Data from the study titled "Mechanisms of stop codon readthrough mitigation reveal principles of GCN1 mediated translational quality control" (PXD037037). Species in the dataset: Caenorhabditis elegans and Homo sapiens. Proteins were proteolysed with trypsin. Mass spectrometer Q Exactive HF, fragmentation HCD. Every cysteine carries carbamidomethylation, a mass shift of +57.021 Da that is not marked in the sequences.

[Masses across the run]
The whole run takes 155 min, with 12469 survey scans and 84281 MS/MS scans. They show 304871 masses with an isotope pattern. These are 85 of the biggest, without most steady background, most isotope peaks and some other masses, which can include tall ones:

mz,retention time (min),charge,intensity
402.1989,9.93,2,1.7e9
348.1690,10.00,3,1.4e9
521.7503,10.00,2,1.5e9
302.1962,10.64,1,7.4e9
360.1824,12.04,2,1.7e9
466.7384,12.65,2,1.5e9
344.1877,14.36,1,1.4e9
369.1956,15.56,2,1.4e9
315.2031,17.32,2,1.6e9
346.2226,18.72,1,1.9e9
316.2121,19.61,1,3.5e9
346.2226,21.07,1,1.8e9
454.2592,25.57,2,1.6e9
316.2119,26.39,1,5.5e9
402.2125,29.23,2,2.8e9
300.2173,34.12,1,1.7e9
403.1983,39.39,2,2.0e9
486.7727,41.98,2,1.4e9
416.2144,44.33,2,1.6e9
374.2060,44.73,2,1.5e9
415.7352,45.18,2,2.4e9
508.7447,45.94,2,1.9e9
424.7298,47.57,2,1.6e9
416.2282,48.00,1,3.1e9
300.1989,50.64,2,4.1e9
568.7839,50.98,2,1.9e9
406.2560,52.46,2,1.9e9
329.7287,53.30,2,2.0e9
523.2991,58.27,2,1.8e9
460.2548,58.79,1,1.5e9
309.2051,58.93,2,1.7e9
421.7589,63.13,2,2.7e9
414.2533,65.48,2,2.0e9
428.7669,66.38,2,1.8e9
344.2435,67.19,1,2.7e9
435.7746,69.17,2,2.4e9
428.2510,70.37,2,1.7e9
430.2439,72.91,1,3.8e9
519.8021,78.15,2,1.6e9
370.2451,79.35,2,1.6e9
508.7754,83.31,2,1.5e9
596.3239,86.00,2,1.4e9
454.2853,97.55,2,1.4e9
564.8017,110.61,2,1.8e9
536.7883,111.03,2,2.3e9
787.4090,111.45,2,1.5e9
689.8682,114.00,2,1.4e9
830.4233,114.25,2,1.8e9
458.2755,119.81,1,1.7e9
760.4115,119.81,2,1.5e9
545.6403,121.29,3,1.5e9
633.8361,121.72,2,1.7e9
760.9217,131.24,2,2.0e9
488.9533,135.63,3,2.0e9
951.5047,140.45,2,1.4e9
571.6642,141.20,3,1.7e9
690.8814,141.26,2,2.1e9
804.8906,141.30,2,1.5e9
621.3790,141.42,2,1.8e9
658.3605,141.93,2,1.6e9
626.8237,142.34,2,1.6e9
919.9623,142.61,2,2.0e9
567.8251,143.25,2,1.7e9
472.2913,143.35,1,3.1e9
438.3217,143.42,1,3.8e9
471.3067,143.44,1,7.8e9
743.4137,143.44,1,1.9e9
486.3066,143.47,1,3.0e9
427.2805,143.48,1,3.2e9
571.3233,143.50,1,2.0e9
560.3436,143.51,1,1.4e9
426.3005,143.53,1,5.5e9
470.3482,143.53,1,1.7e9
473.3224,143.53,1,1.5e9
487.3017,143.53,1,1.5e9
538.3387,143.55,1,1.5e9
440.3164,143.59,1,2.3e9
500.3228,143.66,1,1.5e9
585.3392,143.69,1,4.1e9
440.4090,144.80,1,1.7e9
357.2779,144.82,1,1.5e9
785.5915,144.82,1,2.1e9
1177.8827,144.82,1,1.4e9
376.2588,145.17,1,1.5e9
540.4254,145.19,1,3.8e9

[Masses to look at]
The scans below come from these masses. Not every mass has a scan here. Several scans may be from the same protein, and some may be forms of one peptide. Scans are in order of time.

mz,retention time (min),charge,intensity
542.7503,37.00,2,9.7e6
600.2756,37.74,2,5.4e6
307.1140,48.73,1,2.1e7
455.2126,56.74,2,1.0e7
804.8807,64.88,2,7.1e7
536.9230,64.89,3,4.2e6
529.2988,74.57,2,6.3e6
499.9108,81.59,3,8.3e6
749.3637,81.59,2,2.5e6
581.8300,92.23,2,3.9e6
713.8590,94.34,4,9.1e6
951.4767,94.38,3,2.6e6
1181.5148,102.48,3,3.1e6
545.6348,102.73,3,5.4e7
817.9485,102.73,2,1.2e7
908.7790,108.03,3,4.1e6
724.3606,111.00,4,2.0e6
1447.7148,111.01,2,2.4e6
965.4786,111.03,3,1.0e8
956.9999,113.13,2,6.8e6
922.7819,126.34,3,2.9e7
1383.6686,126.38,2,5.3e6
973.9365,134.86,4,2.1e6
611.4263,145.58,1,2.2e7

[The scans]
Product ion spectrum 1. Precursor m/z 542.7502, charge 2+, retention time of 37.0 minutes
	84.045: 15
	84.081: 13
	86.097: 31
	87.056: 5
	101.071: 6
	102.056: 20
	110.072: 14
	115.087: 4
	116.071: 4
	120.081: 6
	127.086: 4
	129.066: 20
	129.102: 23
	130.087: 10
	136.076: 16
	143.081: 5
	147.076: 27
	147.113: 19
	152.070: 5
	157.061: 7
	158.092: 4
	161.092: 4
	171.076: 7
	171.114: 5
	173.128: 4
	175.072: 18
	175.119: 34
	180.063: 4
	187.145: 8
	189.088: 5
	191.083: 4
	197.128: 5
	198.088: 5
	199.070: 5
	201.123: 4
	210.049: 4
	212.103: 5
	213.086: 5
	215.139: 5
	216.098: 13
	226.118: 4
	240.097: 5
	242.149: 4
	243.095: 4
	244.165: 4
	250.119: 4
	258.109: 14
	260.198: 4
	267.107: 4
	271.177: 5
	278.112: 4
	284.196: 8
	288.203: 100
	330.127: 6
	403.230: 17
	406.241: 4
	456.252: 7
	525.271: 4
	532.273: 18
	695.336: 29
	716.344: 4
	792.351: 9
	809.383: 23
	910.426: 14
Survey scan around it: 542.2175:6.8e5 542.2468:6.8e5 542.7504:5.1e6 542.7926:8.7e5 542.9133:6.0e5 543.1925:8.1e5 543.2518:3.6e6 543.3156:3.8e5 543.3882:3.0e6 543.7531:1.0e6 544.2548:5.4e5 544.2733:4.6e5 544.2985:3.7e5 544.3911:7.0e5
Best match: SSTNYEDIR - 99%
Protein: OCIA domain-containing protein (CELE_F48C1.6, O01572)
Ion assignments:
mz,ion
175.119,y1 +R
288.203,y2 +I
403.230,y3 +D
532.273,y4 +E
695.336,y5 +Y
809.383,y6 +N
910.426,y7 +T
175.072,b2 +SS
158.092,y1-NH3
271.177,y2-NH3
792.351,y6-NH3
157.061,b2-H2O
258.109,b3-H2O
147.076,a2
161.092,internal-ST-CO
171.076,internal-ST-H2O
189.088,internal-ST
198.088,internal-TN-H2O
216.098,internal-TN
250.119,internal-NY-CO
278.112,internal-NY
84.045,imm E-H2O
86.097,imm L/I
87.056,imm N
102.056,imm E
136.076,imm Y

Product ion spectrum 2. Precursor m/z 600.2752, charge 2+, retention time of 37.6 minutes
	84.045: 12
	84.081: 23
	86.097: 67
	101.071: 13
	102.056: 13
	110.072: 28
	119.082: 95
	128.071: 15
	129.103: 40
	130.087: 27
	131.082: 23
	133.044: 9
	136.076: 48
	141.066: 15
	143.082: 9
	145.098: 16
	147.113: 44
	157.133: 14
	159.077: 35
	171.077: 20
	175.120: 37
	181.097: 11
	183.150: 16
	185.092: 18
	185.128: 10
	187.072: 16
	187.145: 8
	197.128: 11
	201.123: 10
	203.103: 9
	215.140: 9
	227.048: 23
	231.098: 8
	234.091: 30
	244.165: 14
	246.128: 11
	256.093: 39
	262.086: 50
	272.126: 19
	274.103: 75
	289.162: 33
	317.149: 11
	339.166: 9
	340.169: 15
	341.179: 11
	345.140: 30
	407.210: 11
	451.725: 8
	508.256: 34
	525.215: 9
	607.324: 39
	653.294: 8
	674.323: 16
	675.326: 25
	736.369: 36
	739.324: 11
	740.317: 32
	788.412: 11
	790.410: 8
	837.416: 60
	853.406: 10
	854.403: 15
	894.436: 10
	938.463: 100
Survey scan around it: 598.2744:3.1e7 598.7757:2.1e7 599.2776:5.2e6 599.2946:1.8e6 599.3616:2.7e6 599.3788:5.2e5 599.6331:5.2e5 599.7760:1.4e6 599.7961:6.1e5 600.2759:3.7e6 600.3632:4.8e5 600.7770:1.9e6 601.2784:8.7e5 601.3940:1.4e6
Best match: TCTTEVTMTR - 99%
Protein: OCIA domain-containing protein (CELE_F48C1.6, O01572)
Ion assignments:
mz,ion
175.120,y1 +R
407.210,y3 +MT
508.256,y4 +T
607.324,y5 +V
736.369,y6 +E
837.416,y7 +T
938.463,y8 +T
262.086,b2 +TC
234.091,a2
84.045,imm E-H2O
102.056,imm E
133.044,imm C(cam)

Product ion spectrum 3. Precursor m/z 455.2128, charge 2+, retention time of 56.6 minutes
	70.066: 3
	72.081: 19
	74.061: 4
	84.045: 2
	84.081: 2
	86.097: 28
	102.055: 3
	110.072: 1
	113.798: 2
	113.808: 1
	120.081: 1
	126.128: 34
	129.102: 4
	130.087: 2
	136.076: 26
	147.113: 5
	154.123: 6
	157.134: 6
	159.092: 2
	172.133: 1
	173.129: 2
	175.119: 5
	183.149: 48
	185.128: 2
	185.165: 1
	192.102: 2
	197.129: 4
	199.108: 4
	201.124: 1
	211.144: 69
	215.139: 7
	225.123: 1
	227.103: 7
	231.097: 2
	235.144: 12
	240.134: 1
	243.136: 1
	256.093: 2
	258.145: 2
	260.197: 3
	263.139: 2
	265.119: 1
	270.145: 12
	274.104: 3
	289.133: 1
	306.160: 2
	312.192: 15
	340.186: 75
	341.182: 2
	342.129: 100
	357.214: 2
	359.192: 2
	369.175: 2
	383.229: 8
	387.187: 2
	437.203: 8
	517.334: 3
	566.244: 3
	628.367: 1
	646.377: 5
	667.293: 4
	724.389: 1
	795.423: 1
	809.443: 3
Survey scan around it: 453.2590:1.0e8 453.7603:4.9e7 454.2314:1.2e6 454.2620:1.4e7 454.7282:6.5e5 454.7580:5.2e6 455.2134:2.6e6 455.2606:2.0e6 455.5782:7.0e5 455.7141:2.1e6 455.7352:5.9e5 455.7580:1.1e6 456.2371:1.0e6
Best match: ELTEMMR - 90%
Protein: OCIA domain-containing protein (CELE_F48C1.6, O01572)
Ion assignments:
mz,ion
175.119,y1 +R
306.160,y2 +M
437.203,y3 +M
566.244,y4 +E
667.293,y5 +T
243.136,b2 +EL
289.133,y2-NH3
225.123,b2-H2O
102.055,a1
215.139,a2
74.061,imm T
84.045,imm E-H2O
86.097,imm L/I

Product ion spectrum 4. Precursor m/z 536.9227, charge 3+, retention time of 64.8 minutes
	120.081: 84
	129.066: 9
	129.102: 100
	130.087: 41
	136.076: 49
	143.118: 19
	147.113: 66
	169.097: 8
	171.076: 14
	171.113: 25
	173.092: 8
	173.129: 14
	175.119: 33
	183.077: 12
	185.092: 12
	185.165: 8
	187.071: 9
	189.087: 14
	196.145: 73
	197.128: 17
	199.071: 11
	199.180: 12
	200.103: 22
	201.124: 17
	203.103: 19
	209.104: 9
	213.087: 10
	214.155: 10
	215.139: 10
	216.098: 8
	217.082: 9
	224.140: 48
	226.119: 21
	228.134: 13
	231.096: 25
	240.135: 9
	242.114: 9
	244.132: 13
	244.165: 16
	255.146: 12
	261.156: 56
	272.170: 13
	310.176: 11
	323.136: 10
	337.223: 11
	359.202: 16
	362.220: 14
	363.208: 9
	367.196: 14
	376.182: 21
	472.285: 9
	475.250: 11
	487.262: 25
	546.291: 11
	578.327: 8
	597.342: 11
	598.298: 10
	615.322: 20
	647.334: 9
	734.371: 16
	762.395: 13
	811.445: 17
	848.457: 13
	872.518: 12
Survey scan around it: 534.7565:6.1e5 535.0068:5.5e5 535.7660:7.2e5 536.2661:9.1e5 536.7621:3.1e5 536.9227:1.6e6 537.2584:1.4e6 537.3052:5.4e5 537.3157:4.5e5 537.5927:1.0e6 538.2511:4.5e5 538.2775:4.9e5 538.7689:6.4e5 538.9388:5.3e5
Best match: TEIGETSEFQQSPR - 99%
Protein: OCIA domain-containing protein (CELE_F48C1.6, O01572)
Ion assignments:
mz,ion
175.119,y1 +R
272.170,y2 +P
359.202,y3 +S
487.262,y4 +Q
244.132,y4 2+
615.322,y5 +Q
762.395,y6 +F
231.096,b2 +TE
255.146,y2-NH3
598.298,y5-NH3
213.087,b2-H2O
203.103,a2
120.081,imm F

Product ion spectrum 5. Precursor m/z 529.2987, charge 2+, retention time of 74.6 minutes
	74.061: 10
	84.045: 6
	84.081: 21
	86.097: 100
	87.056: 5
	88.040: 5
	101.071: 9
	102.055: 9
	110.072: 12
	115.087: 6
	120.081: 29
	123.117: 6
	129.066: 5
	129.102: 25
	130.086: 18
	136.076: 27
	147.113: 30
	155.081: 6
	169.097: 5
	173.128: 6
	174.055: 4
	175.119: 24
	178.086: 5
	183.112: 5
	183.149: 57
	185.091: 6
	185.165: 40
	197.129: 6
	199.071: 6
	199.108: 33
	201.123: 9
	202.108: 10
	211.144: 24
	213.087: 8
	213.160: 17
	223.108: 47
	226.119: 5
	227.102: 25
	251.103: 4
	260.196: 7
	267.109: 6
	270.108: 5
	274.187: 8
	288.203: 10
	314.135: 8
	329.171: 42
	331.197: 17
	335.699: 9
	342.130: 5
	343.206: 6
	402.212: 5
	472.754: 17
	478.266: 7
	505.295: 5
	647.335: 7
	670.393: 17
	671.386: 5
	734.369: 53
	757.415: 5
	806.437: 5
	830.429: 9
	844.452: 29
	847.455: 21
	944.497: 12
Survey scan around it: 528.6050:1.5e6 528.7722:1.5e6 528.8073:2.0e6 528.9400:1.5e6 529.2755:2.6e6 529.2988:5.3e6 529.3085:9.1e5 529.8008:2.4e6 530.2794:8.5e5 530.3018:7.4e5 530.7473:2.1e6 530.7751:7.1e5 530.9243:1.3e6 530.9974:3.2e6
Best match: IPISTEEIR - 99%
Protein: HTH OST-type domain-containing protein (lotr-1, A5Z2T6)
Ion assignments:
mz,ion
175.119,y1 +R
288.203,y2 +I
647.335,y5 +TEE
734.369,y6 +S
847.455,y7 +I
944.497,y8 +P
472.754,y8 2+
211.144,b2 +IP
830.429,y7-NH3
183.149,a2
74.061,imm T
84.045,imm E-H2O
86.097,imm L/I
102.055,imm E

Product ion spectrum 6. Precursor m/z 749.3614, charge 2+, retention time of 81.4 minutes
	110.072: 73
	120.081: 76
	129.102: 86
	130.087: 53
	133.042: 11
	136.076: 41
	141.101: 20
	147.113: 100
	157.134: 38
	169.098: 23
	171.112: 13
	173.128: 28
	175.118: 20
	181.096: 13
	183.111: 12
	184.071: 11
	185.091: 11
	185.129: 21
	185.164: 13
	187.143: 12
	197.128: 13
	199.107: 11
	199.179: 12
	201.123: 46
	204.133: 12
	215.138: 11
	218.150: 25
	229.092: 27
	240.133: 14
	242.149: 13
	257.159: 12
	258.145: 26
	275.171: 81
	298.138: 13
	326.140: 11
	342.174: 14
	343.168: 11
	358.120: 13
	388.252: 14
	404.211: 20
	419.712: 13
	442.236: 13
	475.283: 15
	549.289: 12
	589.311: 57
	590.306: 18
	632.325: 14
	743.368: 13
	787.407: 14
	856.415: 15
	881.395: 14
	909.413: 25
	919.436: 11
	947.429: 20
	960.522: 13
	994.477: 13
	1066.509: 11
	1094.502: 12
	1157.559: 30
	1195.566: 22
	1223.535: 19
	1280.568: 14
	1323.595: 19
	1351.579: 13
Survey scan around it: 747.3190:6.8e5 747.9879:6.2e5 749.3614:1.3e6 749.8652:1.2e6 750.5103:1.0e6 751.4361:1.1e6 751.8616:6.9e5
Best match: ARDVFPTCFEGAK - 99%
Protein: Mitochondrial import receptor subunit TOM40 homolog (tomm-40, Q18090)
Ion assignments:
mz,ion
147.113,y1 +K
218.150,y2 +A
275.171,y3 +G
404.211,y4 +E
909.413,y8
343.168,b3 +ARD
442.236,b4 +V
589.311,b5 +F
787.407,b7 +PT
947.429,b8 +C
1094.502,b9 +F
1223.535,b10 +E
1280.568,b11 +G
129.102,y1-H2O
130.087,y1-NH3
201.123,y2-NH3
257.159,y3-H2O
258.145,y3-NH3
326.140,b3-NH3
919.436,a8
1066.509,a9
171.112,internal-PT-CO
181.096,internal-PT-H2O
199.107,internal-PT
120.081,imm F
133.042,imm C(cam)

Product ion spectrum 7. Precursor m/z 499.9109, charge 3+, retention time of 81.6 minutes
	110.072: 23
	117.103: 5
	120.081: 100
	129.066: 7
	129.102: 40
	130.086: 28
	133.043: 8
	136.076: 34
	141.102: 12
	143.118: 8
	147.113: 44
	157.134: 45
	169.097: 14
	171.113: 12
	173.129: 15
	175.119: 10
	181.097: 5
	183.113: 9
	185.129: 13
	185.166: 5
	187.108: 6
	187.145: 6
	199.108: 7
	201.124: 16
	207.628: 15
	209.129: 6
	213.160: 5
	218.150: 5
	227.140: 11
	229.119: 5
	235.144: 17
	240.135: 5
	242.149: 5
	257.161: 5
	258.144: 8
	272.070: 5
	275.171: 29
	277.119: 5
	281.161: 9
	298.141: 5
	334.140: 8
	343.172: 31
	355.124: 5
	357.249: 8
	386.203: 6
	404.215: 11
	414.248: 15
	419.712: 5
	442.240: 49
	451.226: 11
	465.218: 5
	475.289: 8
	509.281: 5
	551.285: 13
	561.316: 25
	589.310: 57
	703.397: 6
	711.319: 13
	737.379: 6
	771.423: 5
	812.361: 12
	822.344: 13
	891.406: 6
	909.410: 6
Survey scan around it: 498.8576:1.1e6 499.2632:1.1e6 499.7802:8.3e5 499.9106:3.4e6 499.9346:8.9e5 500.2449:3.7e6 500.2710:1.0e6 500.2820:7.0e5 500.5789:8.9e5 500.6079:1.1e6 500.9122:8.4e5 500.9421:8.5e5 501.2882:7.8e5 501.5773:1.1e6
The same neutral mass as scan 6, at another charge and at about the same time. Recurring here: that scan's b3, b4, b5, y1, y2, y3, y4 and y8.
Best match: ARDVFPTCFEGAK - 99%
Protein: Mitochondrial import receptor subunit TOM40 homolog (tomm-40, Q18090)
Ion assignments:
mz,ion
147.113,y1 +K
218.150,y2 +A
275.171,y3 +G
404.215,y4 +E
551.285,y5 +F
711.319,y6 +C
812.361,y7 +T
909.410,y8 +P
343.172,b3 +ARD
442.240,b4 +V
589.310,b5 +F
129.102,y1-H2O
130.086,y1-NH3
201.124,y2-NH3
257.161,y3-H2O
258.144,y3-NH3
386.203,y4-H2O
891.406,y8-H2O
465.218,b8-H2O 2+
414.248,a4
561.316,a5
129.066,internal-GA
171.113,internal-PT-CO
181.097,internal-PT-H2O
199.108,internal-PT
277.119,internal-FE
334.140,internal-FEG
120.081,imm F
133.043,imm C(cam)

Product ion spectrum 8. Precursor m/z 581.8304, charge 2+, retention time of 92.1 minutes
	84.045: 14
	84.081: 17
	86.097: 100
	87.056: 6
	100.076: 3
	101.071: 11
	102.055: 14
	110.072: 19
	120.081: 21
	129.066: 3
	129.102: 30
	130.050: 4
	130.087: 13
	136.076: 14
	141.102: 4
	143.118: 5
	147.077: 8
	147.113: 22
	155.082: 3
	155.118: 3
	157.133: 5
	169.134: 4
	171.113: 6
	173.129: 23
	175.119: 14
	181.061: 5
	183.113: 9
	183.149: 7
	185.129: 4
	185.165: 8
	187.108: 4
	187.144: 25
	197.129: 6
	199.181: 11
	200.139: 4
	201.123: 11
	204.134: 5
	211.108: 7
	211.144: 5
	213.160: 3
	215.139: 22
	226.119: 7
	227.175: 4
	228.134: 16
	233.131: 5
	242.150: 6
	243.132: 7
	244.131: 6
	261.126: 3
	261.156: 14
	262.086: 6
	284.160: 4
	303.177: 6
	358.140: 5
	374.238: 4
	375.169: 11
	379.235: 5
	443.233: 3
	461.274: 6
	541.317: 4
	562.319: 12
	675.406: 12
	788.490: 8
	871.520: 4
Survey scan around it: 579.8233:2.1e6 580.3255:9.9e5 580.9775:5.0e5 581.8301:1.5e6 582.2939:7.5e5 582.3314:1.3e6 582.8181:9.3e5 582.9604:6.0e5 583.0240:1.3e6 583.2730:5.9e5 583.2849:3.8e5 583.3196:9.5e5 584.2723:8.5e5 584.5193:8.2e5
Best match: LNM[+15.9949]LLTSLNK - 99%
Protein: Peptidase_M13_N domain-containing protein (nep-17, O45569)
Ion assignments:
mz,ion
147.113,y1 +K
261.156,y2 +N
374.238,y3 +L
461.274,y4 +S
562.319,y5 +T
675.406,y6 +L
788.490,y7 +L
228.134,b2 +LN
375.169,b3 +M[+15.9949]
129.102,y1-H2O
130.087,y1-NH3
244.131,y2-NH3
871.520,y8-CH4SO
211.108,b2-NH3
358.140,b3-NH3
200.139,a2
84.081,imm K-NH3
86.097,imm L/I
87.056,imm N

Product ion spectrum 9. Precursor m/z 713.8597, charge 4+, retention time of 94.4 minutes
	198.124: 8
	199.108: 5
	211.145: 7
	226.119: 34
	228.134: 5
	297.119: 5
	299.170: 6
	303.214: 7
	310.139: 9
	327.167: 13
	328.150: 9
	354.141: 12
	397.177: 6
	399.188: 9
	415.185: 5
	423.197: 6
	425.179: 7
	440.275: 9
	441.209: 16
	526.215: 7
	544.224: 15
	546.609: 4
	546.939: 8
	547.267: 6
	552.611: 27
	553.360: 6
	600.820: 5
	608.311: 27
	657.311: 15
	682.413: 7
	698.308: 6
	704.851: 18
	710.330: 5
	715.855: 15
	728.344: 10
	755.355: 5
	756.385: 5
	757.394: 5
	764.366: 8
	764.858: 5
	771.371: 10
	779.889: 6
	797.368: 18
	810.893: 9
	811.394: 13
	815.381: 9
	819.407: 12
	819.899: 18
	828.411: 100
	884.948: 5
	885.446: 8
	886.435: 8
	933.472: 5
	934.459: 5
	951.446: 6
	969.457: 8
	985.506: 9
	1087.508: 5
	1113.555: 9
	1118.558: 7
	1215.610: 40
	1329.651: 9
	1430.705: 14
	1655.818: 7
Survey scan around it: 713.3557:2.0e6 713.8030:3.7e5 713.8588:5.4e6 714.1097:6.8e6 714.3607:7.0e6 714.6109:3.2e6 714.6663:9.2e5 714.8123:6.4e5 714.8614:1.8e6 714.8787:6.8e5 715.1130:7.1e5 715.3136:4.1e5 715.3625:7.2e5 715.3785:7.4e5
Best match: ATPTESELASPIPQTNPGSYEELHRK - 90%
Protein: Mitochondrial import receptor subunit TOM40 homolog (tomm-40, Q18090)
Ion assignments:
mz,ion
303.214,y2 +RK
440.275,y3 +H
553.360,y4 +L
228.134,y5 3+ +E
1118.558,y9
1215.610,y10 +P
608.311,y10 2+
1329.651,y11 +N
1430.705,y12 +T
715.855,y12 2+
779.889,y13 2+ +Q
1655.818,y14 +P
828.411,y14 2+
552.611,y14 3+
884.948,y15 2+ +I
933.472,y16 2+ +P
771.371,y13-NH3 2+
819.407,y14-H2O 2+
819.899,y14-NH3 2+
698.308,b7-H2O
811.394,b8-H2O
969.457,b10-H2O
198.124,internal-PQ-CO
199.108,internal-TP
211.145,internal-PI
226.119,internal-PQ
310.139,internal-PTE-H2O
327.167,internal-PQT
328.150,internal-PTE
415.185,internal-PTES
441.209,internal-PQTN
544.224,internal-PTESE
657.311,internal-PTESEL
885.446,y15 2+ iso1

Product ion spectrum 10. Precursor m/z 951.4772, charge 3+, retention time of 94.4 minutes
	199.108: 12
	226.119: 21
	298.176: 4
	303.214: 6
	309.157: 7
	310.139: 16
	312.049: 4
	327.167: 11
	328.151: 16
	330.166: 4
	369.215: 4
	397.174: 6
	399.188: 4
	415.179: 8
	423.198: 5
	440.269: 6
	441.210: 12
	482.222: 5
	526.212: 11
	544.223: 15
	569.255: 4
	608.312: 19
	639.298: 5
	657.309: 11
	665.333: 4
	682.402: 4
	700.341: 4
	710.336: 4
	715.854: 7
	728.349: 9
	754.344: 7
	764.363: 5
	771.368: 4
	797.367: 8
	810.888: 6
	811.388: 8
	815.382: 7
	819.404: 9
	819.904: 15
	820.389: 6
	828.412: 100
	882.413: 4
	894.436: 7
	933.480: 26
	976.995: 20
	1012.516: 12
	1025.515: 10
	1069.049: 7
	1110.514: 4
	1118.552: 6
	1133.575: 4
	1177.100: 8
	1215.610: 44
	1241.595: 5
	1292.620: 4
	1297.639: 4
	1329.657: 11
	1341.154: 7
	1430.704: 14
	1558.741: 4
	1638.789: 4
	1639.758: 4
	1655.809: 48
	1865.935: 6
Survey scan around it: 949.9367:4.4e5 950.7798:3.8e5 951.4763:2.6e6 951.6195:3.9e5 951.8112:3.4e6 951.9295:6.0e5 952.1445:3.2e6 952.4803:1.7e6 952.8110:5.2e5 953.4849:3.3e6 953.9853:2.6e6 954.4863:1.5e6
The same neutral mass as scan 9, in a different charge state and at about the same time. Shared peaks include that scan's y10, y10 2+, y11, y12, y12 2+, y14, y14 2+ and y16 2+.
Best match: ATPTESELASPIPQTNPGSYEELHRK - 99%
Protein: Mitochondrial import receptor subunit TOM40 homolog (tomm-40, Q18090)
Ion assignments:
mz,ion
303.214,y2 +RK
440.269,y3 +H
682.402,y5 +EL
1118.552,y9
1215.610,y10 +P
608.312,y10 2+
1329.657,y11 +N
665.333,y11 2+
1430.704,y12 +T
715.854,y12 2+
1558.741,y13 +Q
1655.809,y14 +P
828.412,y14 2+
1865.935,y16 +PI
933.480,y16 2+
976.995,y17 2+ +S
1012.516,y18 2+ +A
1069.049,y19 2+ +L
1133.575,y20 2+ +E
1177.100,y21 2+ +S
1241.595,y22 2+ +E
771.368,y13-NH3 2+
1638.789,y14-NH3
819.404,y14-H2O 2+
819.904,y14-NH3 2+
482.222,b5-H2O
569.255,b6-H2O
811.388,b8-H2O
882.413,b9-H2O
199.108,internal-TP
226.119,internal-PQ
298.176,internal-SPI
309.157,internal-PQT-H2O
310.139,internal-PTE-H2O
327.167,internal-PQT
328.151,internal-PTE
330.166,internal-SEL
369.215,internal-LASP
415.179,internal-PTES
441.210,internal-PQTN
544.223,internal-PTESE
657.309,internal-PTESEL

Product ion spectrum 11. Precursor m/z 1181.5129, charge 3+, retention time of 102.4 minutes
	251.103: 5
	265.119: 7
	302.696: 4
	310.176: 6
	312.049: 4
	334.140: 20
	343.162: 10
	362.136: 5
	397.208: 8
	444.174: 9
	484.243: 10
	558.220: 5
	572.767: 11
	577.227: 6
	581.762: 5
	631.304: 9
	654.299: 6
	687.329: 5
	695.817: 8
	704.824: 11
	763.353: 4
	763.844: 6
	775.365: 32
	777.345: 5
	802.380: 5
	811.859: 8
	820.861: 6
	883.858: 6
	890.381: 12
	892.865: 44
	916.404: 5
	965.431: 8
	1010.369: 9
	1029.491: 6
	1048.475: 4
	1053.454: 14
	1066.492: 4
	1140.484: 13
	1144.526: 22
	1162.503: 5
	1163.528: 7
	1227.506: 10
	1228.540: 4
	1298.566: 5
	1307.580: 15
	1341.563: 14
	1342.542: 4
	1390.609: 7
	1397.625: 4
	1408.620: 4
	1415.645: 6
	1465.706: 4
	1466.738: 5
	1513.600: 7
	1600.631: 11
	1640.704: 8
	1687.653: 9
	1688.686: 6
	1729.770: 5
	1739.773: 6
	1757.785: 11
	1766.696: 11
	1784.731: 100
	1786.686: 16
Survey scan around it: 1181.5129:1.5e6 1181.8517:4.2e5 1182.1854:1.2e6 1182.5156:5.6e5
Best match: VENPKPNSYDYTYSVPSSGDNSSYDGSFSSYK isolated at M+1 - 99%
Protein: OCIA domain-containing protein (CELE_F48C1.6, O01572)
Ion assignments:
mz,ion
310.176,y2 +YK
397.208,y3 +S
484.243,y4 +S
631.304,y5 +F
775.365,y7 +GS
890.381,y8 +D
1053.454,y9 +Y
1140.484,y10 +S
1227.506,y11 +S
1341.563,y12 +N
1513.600,y14 +GD
1600.631,y15 +S
1687.653,y16 +S
1784.731,y17 +P
892.865,y17 2+
343.162,b3 +VEN
1029.491,b9
1144.526,b10 +D
572.767,b10 2+
1307.580,b11 +Y
654.299,b11 2+
1408.620,b12 +T
704.824,b12 2+
1757.785,b15 +YSV
1766.696,y17-H2O
883.858,y17-H2O 2+
1390.609,b12-H2O
695.817,b12-H2O 2+
777.345,b13-H2O 2+
1640.704,b14-H2O
820.861,b14-H2O 2+
1739.773,b15-H2O
251.103,internal-SY
265.119,internal-YT
444.174,internal-PSSGD
577.227,internal-PNSYD

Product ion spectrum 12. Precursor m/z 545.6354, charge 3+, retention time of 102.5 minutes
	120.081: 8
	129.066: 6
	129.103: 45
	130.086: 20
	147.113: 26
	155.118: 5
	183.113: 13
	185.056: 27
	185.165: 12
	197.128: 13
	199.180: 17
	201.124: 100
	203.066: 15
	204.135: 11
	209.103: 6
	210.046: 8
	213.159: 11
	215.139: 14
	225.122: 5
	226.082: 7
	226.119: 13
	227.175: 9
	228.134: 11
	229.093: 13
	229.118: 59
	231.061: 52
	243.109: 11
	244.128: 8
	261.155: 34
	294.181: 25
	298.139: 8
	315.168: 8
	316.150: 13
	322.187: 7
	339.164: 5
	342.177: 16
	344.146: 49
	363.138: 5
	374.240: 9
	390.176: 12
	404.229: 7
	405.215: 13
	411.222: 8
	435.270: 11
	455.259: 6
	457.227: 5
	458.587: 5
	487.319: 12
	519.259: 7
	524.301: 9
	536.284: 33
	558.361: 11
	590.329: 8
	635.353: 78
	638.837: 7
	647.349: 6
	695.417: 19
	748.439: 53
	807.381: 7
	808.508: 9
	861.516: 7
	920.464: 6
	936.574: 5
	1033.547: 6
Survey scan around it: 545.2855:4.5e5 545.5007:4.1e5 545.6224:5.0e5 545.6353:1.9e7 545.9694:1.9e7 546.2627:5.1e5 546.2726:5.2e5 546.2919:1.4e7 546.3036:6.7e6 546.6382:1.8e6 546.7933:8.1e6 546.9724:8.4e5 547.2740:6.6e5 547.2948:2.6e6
Best match: VELNNEQIHALLNK - 99%
Protein: OCIA domain-containing protein (CELE_F48C1.6, O01572)
Ion assignments:
mz,ion
147.113,y1 +K
261.155,y2 +N
374.240,y3 +L
487.319,y4 +L
558.361,y5 +A
695.417,y6 +H
808.508,y7 +I
936.574,y8 +Q
590.329,y10 2+ +NE
647.349,y11 2+ +N
229.118,b2 +VE
129.103,y1-H2O
130.086,y1-NH3
244.128,y2-NH3
524.301,y9-H2O 2+
638.837,y11-NH3 2+
201.124,a2
322.187,internal-IHA
342.177,internal-LNN
435.270,internal-IHAL
Another precursor seems to contribute: DDLLVNQFK/2 at m/z 546.29, with b2 231.061, y2 294.181, b3 344.146, b4 457.227, y4 536.284, y5 635.353, y6 748.439, y7 861.516

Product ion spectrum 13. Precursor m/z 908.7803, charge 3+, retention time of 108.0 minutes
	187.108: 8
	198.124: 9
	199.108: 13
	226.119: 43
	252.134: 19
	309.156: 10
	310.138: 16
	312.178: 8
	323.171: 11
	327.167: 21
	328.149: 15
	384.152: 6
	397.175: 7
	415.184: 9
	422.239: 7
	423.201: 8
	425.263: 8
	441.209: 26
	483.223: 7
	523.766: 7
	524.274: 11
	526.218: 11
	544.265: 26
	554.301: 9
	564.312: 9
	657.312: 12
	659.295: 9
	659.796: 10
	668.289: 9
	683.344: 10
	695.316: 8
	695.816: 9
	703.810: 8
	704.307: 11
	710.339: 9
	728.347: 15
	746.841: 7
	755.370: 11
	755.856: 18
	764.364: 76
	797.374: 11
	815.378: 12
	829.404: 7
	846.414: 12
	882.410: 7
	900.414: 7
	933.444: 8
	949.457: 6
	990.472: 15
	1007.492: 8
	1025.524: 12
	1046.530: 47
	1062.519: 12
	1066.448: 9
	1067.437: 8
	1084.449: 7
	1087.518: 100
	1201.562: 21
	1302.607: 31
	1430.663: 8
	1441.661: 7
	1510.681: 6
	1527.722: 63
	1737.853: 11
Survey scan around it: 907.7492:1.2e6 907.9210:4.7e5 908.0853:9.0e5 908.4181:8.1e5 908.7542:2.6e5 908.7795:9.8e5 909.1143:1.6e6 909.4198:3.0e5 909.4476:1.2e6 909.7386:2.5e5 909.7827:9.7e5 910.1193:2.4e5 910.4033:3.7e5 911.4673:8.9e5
Relative to scan 9, the neutral mass is about 128.09 Da lighter. Shifted by that mass, divided by the ion's charge: scan 9's y3 to 312.178 (y2 here), y4 to 425.263 (y3 here), y9 to 990.472 (y8 here), y10 to 1087.518 (y9 here), y10 2+ to 544.265 (y9 2+ here).
Best match: ATPTESELASPIPQTNPGSYEELHR - 99%
Protein: Mitochondrial import receptor subunit TOM40 homolog (tomm-40, Q18090)
Ion assignments:
mz,ion
312.178,y2 +HR
425.263,y3 +L
554.301,y4 +E
683.344,y5 +E
846.414,y6 +Y
933.444,y7 +S
990.472,y8 +G
1087.518,y9 +P
544.265,y9 2+
1201.562,y10 +N
1302.607,y11 +T
1430.663,y12 +Q
1527.722,y13 +P
764.364,y13 2+
1737.853,y15 +PI
829.404,b8
1510.681,y13-NH3
755.370,y13-H2O 2+
755.856,y13-NH3 2+
252.134,b3-H2O
882.410,b9-H2O
198.124,internal-PQ-CO
199.108,internal-TP
226.119,internal-PQ
309.156,internal-PQT-H2O
310.138,internal-PTE-H2O
327.167,internal-PQT
328.149,internal-PTE
415.184,internal-PTES
441.209,internal-PQTN
657.312,internal-PTESEL

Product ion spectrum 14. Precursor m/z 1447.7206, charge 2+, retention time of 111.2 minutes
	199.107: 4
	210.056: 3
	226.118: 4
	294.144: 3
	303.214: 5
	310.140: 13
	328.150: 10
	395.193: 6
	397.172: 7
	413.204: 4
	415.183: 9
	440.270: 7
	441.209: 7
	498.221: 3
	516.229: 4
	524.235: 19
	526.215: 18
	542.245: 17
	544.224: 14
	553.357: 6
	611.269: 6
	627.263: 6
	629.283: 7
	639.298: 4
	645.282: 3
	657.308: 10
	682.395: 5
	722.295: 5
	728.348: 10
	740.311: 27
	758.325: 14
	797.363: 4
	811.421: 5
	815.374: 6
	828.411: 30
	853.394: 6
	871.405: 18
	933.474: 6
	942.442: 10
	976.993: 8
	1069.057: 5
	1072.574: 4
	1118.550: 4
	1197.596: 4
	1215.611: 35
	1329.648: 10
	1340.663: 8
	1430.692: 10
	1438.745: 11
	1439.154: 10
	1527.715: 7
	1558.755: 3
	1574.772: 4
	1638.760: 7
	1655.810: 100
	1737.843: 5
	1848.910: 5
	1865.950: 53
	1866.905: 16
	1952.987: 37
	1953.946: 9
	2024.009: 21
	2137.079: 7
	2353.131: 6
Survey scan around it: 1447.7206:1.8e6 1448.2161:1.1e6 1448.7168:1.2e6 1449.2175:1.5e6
Against scan 10, this peptide measures about 42.02 Da heavier. Recurring here: that scan's y12, y13, y14, y14 2+, y16, y16 2+, y17 2+ and y19 2+.
Best match: [+42.0106]-ATPTESELASPIPQTNPGSYEELHRK - 99%
Protein: Mitochondrial import receptor subunit TOM40 homolog (tomm-40, Q18090)
Ion assignments:
mz,ion
303.214,y2 +RK
440.270,y3 +H
553.357,y4 +L
682.395,y5 +E
1118.550,y9
1215.611,y10 +P
1329.648,y11 +N
1430.692,y12 +T
1558.755,y13 +Q
1655.810,y14 +P
828.411,y14 2+
1865.950,y16 +PI
933.474,y16 2+
1952.987,y17 +S
976.993,y17 2+
2024.009,y18 +A
2137.079,y19 +L
1069.057,y19 2+
1340.663,y24 2+
413.204,b4
542.245,b5 +E
629.283,b6 +S
758.325,b7 +E
871.405,b8 +L
942.442,b9 +A
1197.596,y10-H2O
1848.910,y16-NH3
294.144,b3-H2O
395.193,b4-H2O
524.235,b5-H2O
611.269,b6-H2O
740.311,b7-H2O
853.394,b8-H2O
199.107,internal-TP
226.118,internal-PQ
310.140,internal-PTE-H2O
328.150,internal-PTE
415.183,internal-PTES
441.209,internal-PQTN
544.224,internal-PTESE
657.308,internal-PTESEL

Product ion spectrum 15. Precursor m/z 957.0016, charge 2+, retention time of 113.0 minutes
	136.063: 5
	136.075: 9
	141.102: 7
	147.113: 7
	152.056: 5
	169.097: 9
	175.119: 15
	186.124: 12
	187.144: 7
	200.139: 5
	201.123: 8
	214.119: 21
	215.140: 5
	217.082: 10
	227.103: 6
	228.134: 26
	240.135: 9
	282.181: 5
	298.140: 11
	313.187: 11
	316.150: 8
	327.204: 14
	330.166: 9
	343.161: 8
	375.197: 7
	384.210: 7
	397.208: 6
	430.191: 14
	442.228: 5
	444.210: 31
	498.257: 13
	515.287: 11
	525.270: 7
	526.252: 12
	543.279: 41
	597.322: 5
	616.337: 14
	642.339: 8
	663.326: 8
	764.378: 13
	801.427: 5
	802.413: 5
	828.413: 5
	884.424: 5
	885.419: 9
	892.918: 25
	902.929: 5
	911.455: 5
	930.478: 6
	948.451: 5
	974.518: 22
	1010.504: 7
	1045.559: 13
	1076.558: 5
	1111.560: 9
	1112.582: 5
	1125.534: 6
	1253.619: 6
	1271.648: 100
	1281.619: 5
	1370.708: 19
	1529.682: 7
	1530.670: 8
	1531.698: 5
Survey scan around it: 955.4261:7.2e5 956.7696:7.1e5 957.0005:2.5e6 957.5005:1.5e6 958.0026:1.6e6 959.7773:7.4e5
Best match: TDINVVPEAPITSTNVDK - 99%
Protein: Peptidase_M13_N domain-containing protein (nep-17, O45569)
Ion assignments:
mz,ion
147.113,y1 +K
663.326,y6
764.378,y7 +T
974.518,y9 +PI
1045.559,y10 +A
1271.648,y12 +PE
1370.708,y13 +V
217.082,b2 +TD
330.166,b3 +I
444.210,b4 +N
543.279,b5 +V
642.339,b6 +V
525.270,b5-H2O
526.252,b5-NH3
141.102,internal-AP-CO
169.097,internal-AP
186.124,internal-NV-CO
187.144,internal-IT-CO
200.139,internal-IN-CO
214.119,internal-NV
215.140,internal-IT
227.103,internal-PE
228.134,internal-IN
282.181,internal-API
298.140,internal-PEA
313.187,internal-NVV
327.204,internal-INV
343.161,internal-DIN
397.208,internal-VPEA
430.191,internal-TNVD
442.228,internal-DINV

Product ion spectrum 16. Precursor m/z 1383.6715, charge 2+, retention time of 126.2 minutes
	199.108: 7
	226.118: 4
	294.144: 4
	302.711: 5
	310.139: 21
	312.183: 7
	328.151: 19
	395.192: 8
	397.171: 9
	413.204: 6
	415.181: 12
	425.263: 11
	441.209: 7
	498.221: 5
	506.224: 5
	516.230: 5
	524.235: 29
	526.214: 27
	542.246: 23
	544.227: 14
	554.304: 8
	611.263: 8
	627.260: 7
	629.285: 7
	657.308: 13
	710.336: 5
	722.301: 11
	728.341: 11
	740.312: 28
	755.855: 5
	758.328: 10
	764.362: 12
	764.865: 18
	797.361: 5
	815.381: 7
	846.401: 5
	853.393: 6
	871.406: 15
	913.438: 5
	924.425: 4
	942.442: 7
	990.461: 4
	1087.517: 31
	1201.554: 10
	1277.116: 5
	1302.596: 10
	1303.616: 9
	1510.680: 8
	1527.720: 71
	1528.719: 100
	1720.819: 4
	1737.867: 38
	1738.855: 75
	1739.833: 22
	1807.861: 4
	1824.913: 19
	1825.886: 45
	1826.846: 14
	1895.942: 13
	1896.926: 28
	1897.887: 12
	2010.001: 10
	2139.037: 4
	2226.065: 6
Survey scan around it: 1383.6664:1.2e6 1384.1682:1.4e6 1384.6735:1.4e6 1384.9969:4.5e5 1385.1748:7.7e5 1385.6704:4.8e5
Compared with scan 13, this peptide measures about 42.01 Da heavier. The peaks in common include that scan's y6, y8, y9, y10, y11, y13, y13 2+ and y15. Moved by the same mass: scan 13's b8 to 871.406.
Best match: [+42.0106]-ATPTESELASPIPQTNPGSYEELHR - 99%
Protein: Mitochondrial import receptor subunit TOM40 homolog (tomm-40, Q18090)
Ion assignments:
mz,ion
312.183,y2 +HR
425.263,y3 +L
554.304,y4 +E
846.401,y6 +YE
990.461,y8 +GS
1087.517,y9 +P
1201.554,y10 +N
1302.596,y11 +T
1527.720,y13 +PQ
764.362,y13 2+
1737.867,y15 +PI
1824.913,y16 +S
1895.942,y17 +A
413.204,b4
542.246,b5 +E
629.285,b6 +S
758.328,b7 +E
871.406,b8 +L
942.442,b9 +A
1510.680,y13-NH3
755.855,y13-NH3 2+
1720.819,y15-NH3
1807.861,y16-NH3
294.144,b3-H2O
395.192,b4-H2O
524.235,b5-H2O
611.263,b6-H2O
740.312,b7-H2O
853.393,b8-H2O
924.425,b9-H2O
199.108,internal-TP
226.118,internal-PQ
310.139,internal-PTE-H2O
328.151,internal-PTE
415.181,internal-PTES
441.209,internal-PQTN
544.227,internal-PTESE
657.308,internal-PTESEL
764.865,y13 2+ iso1
1528.719,y13 iso1

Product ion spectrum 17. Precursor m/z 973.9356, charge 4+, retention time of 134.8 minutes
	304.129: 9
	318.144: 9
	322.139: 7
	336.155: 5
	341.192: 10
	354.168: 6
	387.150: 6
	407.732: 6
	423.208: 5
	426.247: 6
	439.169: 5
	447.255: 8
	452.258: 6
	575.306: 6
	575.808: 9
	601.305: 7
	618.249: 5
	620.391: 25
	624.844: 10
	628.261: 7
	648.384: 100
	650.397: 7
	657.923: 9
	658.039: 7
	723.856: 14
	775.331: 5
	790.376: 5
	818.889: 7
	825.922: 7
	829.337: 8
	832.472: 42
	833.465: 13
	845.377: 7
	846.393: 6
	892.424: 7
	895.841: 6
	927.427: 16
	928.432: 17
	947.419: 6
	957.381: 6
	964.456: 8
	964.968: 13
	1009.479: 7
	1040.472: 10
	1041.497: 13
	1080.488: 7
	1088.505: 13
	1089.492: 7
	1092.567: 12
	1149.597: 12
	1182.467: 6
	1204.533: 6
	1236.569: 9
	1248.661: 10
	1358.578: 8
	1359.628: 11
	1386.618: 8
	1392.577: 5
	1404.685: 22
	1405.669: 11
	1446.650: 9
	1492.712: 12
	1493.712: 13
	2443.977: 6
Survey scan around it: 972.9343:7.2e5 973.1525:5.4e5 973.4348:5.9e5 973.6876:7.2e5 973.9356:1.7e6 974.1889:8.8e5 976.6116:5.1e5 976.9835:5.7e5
Best match: RPSPPIPSPYGVEDSGFM[+15.9949]SGTPSGPSSDSNQGQGYTFS isolated at M+2 - 80%
Protein: OCIA domain-containing protein (CELE_F48C1.6, O01572), if the peptide is right
Ion assignments:
mz,ion
354.168,y3 +TFS
341.192,b3 +RPS
648.384,b6 +PPI
832.472,b8 +PS
1092.567,b10 +PY
1149.597,b11 +G
575.306,b11 2+
1248.661,b12 +V
624.844,b12 2+
790.376,b15 2+ +EDS
818.889,b16 2+ +G
892.424,b17 2+ +F
1009.479,b19 2+ +M[+15.9949]S
1088.505,b21 2+ +GT
336.155,y3-H2O
407.732,b8-H2O 2+
620.391,a6
304.129,internal-GYT-H2O
318.144,internal-PYG
322.139,internal-GYT
387.150,internal-PSSD
575.808,b11 2+ iso1

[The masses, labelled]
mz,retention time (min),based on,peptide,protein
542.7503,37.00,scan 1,SSTNYEDIR,OCIA domain-containing protein (O01572)
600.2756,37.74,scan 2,TCTTEVTMTR,OCIA domain-containing protein (O01572)
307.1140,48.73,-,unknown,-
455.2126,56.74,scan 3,ELTEMMR,OCIA domain-containing protein (O01572)
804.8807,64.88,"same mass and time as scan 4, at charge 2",TEIGETSEFQQSPR,OCIA domain-containing protein (O01572)
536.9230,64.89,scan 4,TEIGETSEFQQSPR,OCIA domain-containing protein (O01572)
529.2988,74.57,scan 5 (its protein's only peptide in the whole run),IPISTEEIR,lotr-1 (rests on one peptide)
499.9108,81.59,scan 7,ARDVFPTCFEGAK,tomm-40
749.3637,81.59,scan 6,ARDVFPTCFEGAK,tomm-40
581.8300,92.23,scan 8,LNM[+15.9949]LLTSLNK,nep-17
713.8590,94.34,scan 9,ATPTESELASPIPQTNPGSYEELHRK,tomm-40
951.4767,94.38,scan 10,ATPTESELASPIPQTNPGSYEELHRK,tomm-40
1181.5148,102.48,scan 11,VENPKPNSYDYTYSVPSSGDNSSYDGSFSSYK isolated at M+1,OCIA domain-containing protein (O01572)
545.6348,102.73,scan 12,VELNNEQIHALLNK,OCIA domain-containing protein (O01572)
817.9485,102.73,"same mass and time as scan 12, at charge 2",VELNNEQIHALLNK,OCIA domain-containing protein (O01572)
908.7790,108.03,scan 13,ATPTESELASPIPQTNPGSYEELHR,tomm-40
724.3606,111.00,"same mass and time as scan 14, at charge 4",[+42.0106]-ATPTESELASPIPQTNPGSYEELHRK,tomm-40
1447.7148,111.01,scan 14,[+42.0106]-ATPTESELASPIPQTNPGSYEELHRK,tomm-40
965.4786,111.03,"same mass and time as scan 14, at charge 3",[+42.0106]-ATPTESELASPIPQTNPGSYEELHRK,tomm-40
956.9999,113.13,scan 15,TDINVVPEAPITSTNVDK,nep-17
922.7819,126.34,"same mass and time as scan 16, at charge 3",[+42.0106]-ATPTESELASPIPQTNPGSYEELHR,tomm-40
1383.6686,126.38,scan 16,[+42.0106]-ATPTESELASPIPQTNPGSYEELHR,tomm-40
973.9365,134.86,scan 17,RPSPPIPSPYGVEDSGFM[+15.9949]SGTPSGPSSDSNQGQGYTFS isolated at M+2 (uncertain),"OCIA domain-containing protein (O01572), if the peptide is right"
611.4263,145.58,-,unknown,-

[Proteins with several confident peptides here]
- Scans 1, 2, 3, 4, 11 and 12: 6 peptides of OCIA domain-containing protein (CELE_F48C1.6, O01572). These scans cover residues 20-33, 41-57, 129-137 and 160-205 of its 245 residues. Scan 17 may belong here too.
- Scans 6, 7, 9, 10, 13, 14 and 16: 3 peptides of Mitochondrial import receptor subunit TOM40 homolog (tomm-40, Q18090). These scans cover residues 2-40 of its 301 residues.
- Scans 8 and 15: 2 peptides of Peptidase_M13_N domain-containing protein (nep-17, O45569). These scans cover residues 398-407 and 848-865 of its 1589 residues.